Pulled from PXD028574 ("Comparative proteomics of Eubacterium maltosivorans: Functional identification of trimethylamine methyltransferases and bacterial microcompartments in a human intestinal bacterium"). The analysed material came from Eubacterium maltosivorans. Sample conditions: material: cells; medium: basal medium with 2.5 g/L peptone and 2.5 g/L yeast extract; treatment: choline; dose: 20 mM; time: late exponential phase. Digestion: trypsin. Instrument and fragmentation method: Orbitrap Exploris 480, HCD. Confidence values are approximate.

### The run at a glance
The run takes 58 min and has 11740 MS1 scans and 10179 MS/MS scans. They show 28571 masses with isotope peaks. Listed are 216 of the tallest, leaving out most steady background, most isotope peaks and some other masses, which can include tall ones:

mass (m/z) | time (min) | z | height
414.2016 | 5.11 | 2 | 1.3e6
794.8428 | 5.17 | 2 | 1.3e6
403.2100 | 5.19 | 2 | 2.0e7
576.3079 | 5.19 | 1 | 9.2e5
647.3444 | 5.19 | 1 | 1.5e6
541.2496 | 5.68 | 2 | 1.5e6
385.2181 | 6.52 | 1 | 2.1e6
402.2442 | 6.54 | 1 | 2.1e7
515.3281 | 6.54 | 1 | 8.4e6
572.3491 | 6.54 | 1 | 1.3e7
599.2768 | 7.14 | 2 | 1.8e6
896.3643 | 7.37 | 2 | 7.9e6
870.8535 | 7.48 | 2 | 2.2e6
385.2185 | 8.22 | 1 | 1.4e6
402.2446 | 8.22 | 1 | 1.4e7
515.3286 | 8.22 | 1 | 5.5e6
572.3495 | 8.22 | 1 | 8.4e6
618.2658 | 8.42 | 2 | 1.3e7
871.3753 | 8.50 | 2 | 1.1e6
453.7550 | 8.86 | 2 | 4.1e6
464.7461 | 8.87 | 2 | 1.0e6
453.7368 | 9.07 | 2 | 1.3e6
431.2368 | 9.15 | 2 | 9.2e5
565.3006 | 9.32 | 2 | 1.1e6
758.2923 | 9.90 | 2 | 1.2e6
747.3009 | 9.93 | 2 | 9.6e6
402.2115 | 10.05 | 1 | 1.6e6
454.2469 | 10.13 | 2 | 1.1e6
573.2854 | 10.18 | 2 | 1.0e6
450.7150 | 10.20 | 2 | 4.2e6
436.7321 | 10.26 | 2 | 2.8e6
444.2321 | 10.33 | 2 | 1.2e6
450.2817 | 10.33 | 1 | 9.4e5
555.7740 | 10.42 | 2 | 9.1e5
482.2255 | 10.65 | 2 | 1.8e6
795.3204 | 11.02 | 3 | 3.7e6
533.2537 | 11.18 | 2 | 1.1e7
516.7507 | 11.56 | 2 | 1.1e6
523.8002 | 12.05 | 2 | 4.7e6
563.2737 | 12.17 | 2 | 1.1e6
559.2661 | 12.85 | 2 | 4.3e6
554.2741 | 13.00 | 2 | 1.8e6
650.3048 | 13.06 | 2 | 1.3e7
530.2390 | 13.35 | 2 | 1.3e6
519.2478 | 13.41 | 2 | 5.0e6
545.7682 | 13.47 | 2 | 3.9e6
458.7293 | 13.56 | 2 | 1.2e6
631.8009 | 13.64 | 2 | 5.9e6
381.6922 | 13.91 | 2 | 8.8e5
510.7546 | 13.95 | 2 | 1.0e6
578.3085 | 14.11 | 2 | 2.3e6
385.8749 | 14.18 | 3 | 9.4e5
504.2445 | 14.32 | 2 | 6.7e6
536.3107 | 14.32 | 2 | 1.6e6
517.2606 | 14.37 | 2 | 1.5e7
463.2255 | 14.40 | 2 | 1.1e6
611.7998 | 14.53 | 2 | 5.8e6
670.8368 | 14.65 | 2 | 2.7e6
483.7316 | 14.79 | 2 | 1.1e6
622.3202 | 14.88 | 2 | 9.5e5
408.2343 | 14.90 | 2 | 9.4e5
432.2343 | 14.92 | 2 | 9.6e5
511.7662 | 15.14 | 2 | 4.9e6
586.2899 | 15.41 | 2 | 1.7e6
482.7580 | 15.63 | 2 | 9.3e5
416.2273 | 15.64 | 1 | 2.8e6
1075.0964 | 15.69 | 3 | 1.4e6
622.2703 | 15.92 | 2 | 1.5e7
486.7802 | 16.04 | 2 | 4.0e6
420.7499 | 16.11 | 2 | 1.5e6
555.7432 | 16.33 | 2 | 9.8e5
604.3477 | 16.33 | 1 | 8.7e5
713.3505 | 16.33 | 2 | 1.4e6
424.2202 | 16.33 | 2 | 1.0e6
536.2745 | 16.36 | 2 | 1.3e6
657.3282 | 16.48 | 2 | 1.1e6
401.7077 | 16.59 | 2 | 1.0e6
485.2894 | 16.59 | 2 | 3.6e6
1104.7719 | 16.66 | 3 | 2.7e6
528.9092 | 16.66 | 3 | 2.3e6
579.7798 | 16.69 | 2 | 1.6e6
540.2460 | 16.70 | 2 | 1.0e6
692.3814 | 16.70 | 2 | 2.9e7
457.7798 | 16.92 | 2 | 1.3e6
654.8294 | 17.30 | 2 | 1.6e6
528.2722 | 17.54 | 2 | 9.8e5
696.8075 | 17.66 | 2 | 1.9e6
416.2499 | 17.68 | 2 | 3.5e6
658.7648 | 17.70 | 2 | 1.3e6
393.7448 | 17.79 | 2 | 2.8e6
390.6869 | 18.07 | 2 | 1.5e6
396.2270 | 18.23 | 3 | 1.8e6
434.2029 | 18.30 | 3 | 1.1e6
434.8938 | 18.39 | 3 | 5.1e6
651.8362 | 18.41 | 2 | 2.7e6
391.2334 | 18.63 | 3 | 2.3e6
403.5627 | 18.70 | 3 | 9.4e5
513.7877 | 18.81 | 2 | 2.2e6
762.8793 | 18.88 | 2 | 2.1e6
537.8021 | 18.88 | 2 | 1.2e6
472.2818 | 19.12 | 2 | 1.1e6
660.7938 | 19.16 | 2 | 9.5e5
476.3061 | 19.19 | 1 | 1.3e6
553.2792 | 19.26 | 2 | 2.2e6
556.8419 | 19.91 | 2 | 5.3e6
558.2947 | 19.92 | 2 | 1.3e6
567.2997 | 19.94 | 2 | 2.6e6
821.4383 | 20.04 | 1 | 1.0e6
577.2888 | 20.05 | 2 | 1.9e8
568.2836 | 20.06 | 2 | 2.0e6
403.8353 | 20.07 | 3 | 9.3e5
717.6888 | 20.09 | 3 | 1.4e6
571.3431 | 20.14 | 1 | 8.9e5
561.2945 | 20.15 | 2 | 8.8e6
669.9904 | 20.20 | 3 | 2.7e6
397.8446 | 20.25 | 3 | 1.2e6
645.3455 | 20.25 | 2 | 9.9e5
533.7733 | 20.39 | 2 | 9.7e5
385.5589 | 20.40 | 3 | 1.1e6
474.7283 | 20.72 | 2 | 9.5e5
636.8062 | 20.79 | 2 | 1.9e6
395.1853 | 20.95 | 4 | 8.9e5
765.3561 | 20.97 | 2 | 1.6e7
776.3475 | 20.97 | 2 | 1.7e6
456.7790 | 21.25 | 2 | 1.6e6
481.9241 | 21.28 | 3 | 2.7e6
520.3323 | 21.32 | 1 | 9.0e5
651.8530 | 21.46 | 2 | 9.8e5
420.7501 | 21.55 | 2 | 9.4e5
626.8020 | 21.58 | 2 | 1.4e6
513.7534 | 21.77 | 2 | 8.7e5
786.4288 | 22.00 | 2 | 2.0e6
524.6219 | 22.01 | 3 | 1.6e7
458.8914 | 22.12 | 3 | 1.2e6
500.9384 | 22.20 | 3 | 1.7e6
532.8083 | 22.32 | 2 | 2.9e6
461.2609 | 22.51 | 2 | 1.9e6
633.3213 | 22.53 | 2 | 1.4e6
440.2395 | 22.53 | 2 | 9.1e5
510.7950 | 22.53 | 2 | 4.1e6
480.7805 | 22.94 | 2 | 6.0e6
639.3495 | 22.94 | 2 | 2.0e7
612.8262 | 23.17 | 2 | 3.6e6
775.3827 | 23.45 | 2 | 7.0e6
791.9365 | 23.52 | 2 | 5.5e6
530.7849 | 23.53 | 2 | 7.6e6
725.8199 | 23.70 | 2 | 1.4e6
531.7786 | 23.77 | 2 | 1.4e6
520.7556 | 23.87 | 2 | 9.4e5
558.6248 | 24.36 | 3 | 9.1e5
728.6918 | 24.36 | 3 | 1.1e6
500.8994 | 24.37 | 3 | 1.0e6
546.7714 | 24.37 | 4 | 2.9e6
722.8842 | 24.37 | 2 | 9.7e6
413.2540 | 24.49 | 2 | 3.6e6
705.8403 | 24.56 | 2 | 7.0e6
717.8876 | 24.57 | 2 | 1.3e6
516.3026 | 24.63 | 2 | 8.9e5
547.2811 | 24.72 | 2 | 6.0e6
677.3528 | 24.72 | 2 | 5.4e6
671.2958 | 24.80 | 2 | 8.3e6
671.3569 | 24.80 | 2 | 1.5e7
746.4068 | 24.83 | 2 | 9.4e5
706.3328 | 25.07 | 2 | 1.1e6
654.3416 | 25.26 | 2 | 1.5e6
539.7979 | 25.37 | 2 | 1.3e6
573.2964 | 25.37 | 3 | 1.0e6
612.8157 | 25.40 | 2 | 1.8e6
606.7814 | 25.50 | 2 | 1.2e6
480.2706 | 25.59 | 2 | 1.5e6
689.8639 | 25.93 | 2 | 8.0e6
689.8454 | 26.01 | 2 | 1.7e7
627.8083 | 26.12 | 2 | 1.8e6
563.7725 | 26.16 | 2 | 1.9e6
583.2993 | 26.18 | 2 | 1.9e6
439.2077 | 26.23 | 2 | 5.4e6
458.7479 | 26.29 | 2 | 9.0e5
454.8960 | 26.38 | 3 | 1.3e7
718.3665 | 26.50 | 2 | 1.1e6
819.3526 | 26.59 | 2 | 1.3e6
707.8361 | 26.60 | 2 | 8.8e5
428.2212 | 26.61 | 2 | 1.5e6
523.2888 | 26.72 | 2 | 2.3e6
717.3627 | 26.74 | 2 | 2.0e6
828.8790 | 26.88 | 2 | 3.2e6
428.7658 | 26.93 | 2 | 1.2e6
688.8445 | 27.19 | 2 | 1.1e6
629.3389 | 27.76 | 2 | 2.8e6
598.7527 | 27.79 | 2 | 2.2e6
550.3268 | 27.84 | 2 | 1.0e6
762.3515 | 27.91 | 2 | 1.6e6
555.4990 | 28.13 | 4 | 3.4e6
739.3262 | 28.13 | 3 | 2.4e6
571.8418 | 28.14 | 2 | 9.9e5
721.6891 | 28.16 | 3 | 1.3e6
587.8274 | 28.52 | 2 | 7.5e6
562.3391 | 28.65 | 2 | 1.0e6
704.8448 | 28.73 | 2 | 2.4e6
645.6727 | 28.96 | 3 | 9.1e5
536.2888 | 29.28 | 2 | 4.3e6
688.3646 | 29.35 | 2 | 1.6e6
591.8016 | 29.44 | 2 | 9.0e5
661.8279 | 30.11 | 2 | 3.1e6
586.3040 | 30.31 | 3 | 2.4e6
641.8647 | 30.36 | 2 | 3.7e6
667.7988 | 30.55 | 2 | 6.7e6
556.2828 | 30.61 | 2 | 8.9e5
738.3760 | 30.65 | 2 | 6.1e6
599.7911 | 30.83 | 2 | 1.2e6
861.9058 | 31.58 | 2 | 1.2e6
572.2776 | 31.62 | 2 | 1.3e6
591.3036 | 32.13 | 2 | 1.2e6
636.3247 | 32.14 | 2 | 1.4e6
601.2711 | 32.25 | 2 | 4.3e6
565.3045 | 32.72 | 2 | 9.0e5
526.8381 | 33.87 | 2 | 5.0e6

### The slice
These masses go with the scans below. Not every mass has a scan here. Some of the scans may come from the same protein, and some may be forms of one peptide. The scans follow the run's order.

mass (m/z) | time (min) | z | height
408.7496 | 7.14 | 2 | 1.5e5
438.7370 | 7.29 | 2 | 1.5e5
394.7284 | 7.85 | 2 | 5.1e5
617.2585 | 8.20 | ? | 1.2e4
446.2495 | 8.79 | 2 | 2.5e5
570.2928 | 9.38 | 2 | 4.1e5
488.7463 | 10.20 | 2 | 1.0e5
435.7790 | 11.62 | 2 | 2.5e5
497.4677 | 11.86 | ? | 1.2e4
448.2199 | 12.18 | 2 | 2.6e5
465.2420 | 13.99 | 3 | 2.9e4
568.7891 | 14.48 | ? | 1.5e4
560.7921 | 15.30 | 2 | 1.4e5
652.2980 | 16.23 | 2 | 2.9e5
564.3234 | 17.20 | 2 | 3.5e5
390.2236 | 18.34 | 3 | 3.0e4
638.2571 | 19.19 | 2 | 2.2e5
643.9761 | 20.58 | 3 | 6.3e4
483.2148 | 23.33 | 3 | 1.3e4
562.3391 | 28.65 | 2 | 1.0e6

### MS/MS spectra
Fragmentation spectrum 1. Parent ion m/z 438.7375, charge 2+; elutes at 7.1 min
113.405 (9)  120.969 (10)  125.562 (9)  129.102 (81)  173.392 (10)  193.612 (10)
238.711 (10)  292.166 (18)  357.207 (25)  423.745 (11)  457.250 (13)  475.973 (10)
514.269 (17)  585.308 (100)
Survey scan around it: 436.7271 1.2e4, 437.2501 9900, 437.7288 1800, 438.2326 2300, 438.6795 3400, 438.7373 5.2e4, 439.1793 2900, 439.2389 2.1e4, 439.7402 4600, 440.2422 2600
Peak annotations: y6+ 585.308, y7++ 357.207, b2+ 292.166, y5+ 514.269, y4+ 457.250
Ranking:
1. YKAGPQGR, probability 0.99

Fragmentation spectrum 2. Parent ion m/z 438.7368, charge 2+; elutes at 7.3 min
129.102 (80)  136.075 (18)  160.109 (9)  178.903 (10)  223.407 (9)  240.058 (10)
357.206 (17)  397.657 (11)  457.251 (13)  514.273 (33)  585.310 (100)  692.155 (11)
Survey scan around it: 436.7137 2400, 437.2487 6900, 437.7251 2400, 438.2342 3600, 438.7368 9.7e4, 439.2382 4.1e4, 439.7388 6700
The same precursor as scan 1 and at about the same time. The peaks in common include that scan's y4+, y5+, y6+ and y7++.
Peak annotations: y6+ 585.310, y5+ 514.273, imm Y 136.075, y7++ 357.206, y4+ 457.251
Ranking:
1. YKAGPQGR, probability 0.99

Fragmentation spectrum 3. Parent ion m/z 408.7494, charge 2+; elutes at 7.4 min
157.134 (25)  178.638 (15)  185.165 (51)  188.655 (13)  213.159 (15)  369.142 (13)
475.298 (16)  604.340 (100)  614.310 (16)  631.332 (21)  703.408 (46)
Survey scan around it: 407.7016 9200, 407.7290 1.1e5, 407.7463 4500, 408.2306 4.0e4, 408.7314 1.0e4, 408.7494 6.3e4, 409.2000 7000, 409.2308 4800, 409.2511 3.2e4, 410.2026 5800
Peak annotations: y5+ 604.340, a2+ 185.165, y6+ 703.408, y4+ 475.298, b2+ 213.159
Ranking:
1. IVETAKR, probability 0.80

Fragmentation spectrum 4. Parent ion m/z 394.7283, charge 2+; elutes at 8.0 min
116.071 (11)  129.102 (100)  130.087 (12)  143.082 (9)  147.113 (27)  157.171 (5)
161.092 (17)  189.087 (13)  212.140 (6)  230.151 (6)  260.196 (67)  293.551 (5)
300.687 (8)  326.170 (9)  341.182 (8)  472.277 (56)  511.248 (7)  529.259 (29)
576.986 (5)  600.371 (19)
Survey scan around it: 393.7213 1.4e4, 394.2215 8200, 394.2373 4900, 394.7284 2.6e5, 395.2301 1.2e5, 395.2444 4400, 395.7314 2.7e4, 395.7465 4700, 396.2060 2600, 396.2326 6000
Peak annotations: y1-H2O+ 129.102, y2+ 260.196, y4+ 472.277, b5+ 529.259, y1+ 147.113, y5+ 600.371, a2+ 161.092, b2+ 189.087, y1-NH3+ 130.087, PDL internal 326.170, KPD internal 341.182, y5++ 300.687, b5-H2O+ 511.248, TK internal 230.151, TK-H2O internal 212.140
Ranking:
1. STKPDLK, probability 0.80

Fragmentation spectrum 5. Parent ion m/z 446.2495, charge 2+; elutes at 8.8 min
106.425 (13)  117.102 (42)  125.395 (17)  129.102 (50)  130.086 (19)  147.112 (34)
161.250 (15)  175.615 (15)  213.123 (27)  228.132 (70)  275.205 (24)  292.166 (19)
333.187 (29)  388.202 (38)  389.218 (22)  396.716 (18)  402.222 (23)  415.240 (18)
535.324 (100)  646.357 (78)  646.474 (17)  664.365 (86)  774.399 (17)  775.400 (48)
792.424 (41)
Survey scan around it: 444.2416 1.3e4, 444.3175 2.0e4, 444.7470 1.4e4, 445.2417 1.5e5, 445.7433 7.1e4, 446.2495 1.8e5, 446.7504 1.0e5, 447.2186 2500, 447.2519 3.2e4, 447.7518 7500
Peak annotations: y4+ 535.324, y5+ 664.365, y5-H2O+ 646.357, b2+ 228.132, y1-H2O+ 129.102, y6-NH3+ 775.400, y6+ 792.424, y6-NH3++ 388.202, y1+ 147.112, y2+ 275.205, PYK internal 389.218, YK internal 292.166, y1-NH3+ 130.086, y6++ 396.716
Ranking:
1. VQEPYKK, probability 0.90

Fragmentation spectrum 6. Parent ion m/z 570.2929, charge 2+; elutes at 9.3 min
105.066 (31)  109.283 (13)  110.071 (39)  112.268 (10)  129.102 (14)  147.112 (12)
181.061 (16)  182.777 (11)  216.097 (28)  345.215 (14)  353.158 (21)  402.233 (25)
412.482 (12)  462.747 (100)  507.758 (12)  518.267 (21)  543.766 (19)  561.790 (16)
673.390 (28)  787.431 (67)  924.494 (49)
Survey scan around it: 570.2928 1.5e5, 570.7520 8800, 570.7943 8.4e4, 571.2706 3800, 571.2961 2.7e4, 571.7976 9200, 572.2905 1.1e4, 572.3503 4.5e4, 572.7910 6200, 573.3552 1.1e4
Peak annotations: y9++ 462.747, y8+ 787.431, y9+ 924.494, imm H 110.071, y7+ 673.390, b2+ 216.097, y4+ 402.233, y10-NH3++ 518.267, b3+ 353.158, parent-NH3++ 561.790, y1-H2O+ 129.102, y3+ 345.215, y1+ 147.112
Ranking:
1. SQHNSALGPTK, probability 0.99

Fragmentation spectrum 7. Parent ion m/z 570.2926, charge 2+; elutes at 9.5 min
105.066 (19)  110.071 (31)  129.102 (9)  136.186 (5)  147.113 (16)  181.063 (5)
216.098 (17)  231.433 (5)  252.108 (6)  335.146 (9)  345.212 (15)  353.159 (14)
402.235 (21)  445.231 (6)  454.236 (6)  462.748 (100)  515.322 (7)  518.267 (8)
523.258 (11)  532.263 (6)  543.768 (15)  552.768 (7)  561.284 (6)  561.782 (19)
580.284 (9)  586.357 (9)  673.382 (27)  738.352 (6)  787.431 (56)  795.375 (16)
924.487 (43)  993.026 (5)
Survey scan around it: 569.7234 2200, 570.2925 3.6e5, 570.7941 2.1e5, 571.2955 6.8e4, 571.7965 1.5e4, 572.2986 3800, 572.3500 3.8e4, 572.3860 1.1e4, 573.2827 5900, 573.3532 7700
The same precursor as scan 6 and at about the same time. Recurring here: that scan's b3+, y1+, y3+, y4+, y7+, y8+, y9+ and y9++.
Peak annotations: y9++ 462.748, y8+ 787.431, y9+ 924.487, imm H 110.071, y7+ 673.382, y4+ 402.235, parent-NH3++ 561.782, b2+ 216.098, b8+ 795.375, y1+ 147.113, y3+ 345.212, b3+ 353.159, y6+ 586.357, y1-H2O+ 129.102, b3-H2O+ 335.146, y10-NH3++ 518.267, y5+ 515.322, parent-H2O++ 561.284, b7+ 738.352, y9-NH3++ 454.236, HN internal 252.108
Ranking:
1. SQHNSALGPTK, probability 0.99

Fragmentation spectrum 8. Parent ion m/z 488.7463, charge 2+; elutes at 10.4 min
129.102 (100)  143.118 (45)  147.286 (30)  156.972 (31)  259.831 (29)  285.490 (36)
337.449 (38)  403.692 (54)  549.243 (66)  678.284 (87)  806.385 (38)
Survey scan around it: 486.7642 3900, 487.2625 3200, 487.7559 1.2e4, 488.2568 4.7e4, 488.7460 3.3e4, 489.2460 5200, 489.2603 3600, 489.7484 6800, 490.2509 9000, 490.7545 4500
Peak annotations: y5+ 678.284, y4+ 549.243, y6++ 403.692, a2+ 143.118, y6+ 806.385
Ranking:
1. GLKEAC[Propionamide]ER, probability 0.35

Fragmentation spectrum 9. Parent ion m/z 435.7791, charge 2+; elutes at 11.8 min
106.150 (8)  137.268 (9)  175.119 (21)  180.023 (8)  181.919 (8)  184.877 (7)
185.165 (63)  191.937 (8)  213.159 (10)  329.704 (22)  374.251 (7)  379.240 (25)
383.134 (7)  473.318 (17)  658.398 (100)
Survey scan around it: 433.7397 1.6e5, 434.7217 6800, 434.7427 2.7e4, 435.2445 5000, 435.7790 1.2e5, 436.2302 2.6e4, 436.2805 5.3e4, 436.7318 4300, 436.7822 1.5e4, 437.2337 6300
Peak annotations: y6+ 658.398, a2+ 185.165, y7++ 379.240, y6++ 329.704, y1+ 175.119, y4+ 473.318, b2+ 213.159, y3+ 374.251
Ranking:
1. LVGQVAKR, probability 0.98

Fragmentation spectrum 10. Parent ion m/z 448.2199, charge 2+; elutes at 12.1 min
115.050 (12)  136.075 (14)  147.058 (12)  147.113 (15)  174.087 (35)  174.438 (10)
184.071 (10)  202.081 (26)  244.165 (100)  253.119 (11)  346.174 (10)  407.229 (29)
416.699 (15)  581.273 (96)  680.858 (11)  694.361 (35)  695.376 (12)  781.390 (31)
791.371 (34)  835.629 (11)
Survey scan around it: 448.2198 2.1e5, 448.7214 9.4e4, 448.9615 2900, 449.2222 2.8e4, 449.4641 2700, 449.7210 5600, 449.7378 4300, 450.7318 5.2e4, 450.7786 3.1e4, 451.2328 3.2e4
Peak annotations: y2+ 244.165, y4+ 581.273, y5+ 694.361, a2+ 174.087, y6+ 781.390, y3+ 407.229, b2+ 202.081, y1+ 147.113, imm Y 136.075, b2-H2O+ 184.071
Ranking:
1. NSIC[Propionamide]YPK, probability 0.90

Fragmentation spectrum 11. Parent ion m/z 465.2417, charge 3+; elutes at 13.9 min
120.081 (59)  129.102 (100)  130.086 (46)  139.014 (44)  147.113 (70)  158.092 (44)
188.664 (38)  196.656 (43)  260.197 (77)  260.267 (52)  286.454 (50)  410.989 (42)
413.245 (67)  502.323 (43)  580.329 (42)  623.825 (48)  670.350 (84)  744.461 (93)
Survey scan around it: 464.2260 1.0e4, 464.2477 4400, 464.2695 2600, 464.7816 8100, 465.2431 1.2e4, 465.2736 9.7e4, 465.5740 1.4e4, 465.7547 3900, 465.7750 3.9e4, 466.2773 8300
Peak annotations: none
Ranking: unassigned

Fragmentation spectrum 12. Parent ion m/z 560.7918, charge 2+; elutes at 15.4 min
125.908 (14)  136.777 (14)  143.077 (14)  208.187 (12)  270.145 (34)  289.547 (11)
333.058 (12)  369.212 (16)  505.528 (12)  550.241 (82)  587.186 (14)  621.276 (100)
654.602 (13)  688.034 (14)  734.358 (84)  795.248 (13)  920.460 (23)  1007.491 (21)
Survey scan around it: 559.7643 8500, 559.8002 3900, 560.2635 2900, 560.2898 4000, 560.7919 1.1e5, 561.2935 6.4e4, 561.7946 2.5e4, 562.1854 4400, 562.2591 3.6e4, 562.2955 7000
Peak annotations: y7+ 621.276, y8+ 734.358, y6+ 550.241, b3-H2O+ 270.145, y10+ 920.460, y11+ 1007.491, b4-H2O+ 369.212
Ranking:
1. ISSVLAGGSCRA, probability 0.90

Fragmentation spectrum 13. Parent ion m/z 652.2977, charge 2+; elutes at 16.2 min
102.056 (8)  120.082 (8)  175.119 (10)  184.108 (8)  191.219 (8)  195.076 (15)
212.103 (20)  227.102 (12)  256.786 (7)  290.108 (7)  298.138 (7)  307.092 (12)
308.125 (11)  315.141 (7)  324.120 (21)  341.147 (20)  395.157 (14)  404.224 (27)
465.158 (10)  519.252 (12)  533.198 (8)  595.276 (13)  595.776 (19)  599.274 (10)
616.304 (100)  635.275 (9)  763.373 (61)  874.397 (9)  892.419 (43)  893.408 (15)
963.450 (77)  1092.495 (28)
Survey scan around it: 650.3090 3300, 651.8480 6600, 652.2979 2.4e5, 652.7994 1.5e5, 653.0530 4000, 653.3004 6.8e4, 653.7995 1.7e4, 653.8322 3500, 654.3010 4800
Peak annotations: none
Ranking: no reliable match

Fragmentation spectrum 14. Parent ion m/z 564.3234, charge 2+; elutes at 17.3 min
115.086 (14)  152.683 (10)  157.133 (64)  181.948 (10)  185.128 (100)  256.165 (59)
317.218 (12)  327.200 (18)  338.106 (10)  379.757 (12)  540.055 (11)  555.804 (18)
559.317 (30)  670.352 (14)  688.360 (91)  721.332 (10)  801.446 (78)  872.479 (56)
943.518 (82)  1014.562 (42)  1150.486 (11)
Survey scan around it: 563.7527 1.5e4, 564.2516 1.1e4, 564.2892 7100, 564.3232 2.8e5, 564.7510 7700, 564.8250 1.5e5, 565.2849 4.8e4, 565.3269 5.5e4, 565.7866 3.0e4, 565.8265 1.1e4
Peak annotations: b2+ 185.128, y6+ 688.360, y9+ 943.518, y7+ 801.446, a2+ 157.133, b3+ 256.165, y8+ 872.479, y10+ 1014.562, y5+ 559.317, parent-NH3++ 555.804, b4+ 327.200, y6-H2O+ 670.352, y3+ 317.218
Ranking:
1. LAAAIENQGLK, probability 0.99

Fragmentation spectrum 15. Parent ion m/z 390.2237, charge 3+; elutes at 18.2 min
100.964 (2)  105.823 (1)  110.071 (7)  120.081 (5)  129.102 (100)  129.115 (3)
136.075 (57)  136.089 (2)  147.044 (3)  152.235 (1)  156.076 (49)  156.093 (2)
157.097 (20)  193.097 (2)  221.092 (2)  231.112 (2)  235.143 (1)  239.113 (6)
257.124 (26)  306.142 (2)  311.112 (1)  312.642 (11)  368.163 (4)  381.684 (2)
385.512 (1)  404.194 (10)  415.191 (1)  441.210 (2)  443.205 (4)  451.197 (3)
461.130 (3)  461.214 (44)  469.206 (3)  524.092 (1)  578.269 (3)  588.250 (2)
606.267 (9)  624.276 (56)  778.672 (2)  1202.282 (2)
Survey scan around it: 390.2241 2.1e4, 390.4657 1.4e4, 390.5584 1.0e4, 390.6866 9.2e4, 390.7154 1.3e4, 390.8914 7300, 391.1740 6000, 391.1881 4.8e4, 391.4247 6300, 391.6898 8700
Peak annotations: none
Ranking: none found

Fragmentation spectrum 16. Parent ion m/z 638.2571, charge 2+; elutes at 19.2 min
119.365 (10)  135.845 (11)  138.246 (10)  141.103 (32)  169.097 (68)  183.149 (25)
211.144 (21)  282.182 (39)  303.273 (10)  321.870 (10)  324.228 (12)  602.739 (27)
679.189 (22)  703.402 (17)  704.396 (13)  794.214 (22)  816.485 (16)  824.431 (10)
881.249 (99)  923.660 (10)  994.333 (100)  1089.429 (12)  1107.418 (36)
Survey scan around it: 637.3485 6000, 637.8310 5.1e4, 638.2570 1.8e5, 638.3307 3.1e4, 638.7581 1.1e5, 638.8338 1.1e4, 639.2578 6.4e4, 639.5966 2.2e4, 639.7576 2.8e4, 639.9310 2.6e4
Peak annotations: none
Ranking: not identified

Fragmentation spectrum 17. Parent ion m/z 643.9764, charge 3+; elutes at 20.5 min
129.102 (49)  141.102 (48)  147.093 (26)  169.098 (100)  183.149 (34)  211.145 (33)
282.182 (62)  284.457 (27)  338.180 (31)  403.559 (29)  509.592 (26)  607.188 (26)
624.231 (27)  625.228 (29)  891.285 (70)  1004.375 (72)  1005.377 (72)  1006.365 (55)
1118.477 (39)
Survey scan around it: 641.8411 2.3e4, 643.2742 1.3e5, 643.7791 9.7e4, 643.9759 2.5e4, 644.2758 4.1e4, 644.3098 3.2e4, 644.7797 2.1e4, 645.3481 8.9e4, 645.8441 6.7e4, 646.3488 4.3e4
Peak annotations: none
Ranking: none found

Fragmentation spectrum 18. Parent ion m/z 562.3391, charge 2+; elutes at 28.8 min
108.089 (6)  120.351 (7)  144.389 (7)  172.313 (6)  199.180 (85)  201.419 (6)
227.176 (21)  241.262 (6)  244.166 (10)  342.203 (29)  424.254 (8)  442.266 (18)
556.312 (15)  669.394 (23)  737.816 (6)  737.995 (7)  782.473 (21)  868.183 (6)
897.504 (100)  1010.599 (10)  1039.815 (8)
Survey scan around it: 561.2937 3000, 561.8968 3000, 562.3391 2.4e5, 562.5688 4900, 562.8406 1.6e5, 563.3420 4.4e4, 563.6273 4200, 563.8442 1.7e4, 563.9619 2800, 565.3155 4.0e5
Peak annotations: y8+ 897.504, a2+ 199.180, b3+ 342.203, y6+ 669.394, b2+ 227.176, y7+ 782.473, y4+ 442.266, y5+ 556.312, y9+ 1010.599, y2+ 244.166, y4-H2O+ 424.254
Ranking:
1. LIDILNPTPK, probability 0.99

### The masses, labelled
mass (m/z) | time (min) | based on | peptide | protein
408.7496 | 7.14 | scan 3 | IVETAKR (uncertain) | rpsJ, if the peptide is right
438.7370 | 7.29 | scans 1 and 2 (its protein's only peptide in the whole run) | YKAGPQGR | rplV (rests on one peptide)
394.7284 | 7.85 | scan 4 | STKPDLK (uncertain) | Pyruvate, phosphate dikinase (A0A4V1GLK3), if the peptide is right
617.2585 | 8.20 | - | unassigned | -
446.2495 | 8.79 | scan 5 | VQEPYKK | aroF
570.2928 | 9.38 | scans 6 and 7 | SQHNSALGPTK | Glutamate dehydrogenase (A0A4P9CEG8)
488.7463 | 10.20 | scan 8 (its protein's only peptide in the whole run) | GLKEAC[Propionamide]ER (only a guess) | cooS, if the peptide is right (rests on one peptide)
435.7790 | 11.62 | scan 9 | LVGQVAKR | dnaK
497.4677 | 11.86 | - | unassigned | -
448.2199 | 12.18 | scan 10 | NSIC[Propionamide]YPK | Transketolase (A0A4P9CAR2)
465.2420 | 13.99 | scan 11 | unassigned | -
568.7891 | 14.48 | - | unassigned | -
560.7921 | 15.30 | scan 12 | ISSVLAGGSCRA | KRT14 of Homo sapiens (or a close relative), a contaminant
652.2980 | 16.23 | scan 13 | unassigned | -
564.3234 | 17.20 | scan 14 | LAAAIENQGLK | aroF
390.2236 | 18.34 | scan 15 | unassigned | -
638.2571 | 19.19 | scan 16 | unassigned | -
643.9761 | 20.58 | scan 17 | unassigned | -
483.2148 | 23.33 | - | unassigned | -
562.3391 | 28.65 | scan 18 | LIDILNPTPK | rpsJ

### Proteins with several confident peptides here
- Scans 5 and 14: 2 peptides of 3-deoxy-7-phosphoheptulonate synthase (aroF, A0A4P9C9W5). These scans cover residues 17-27 and 65-71 of its 336 residues.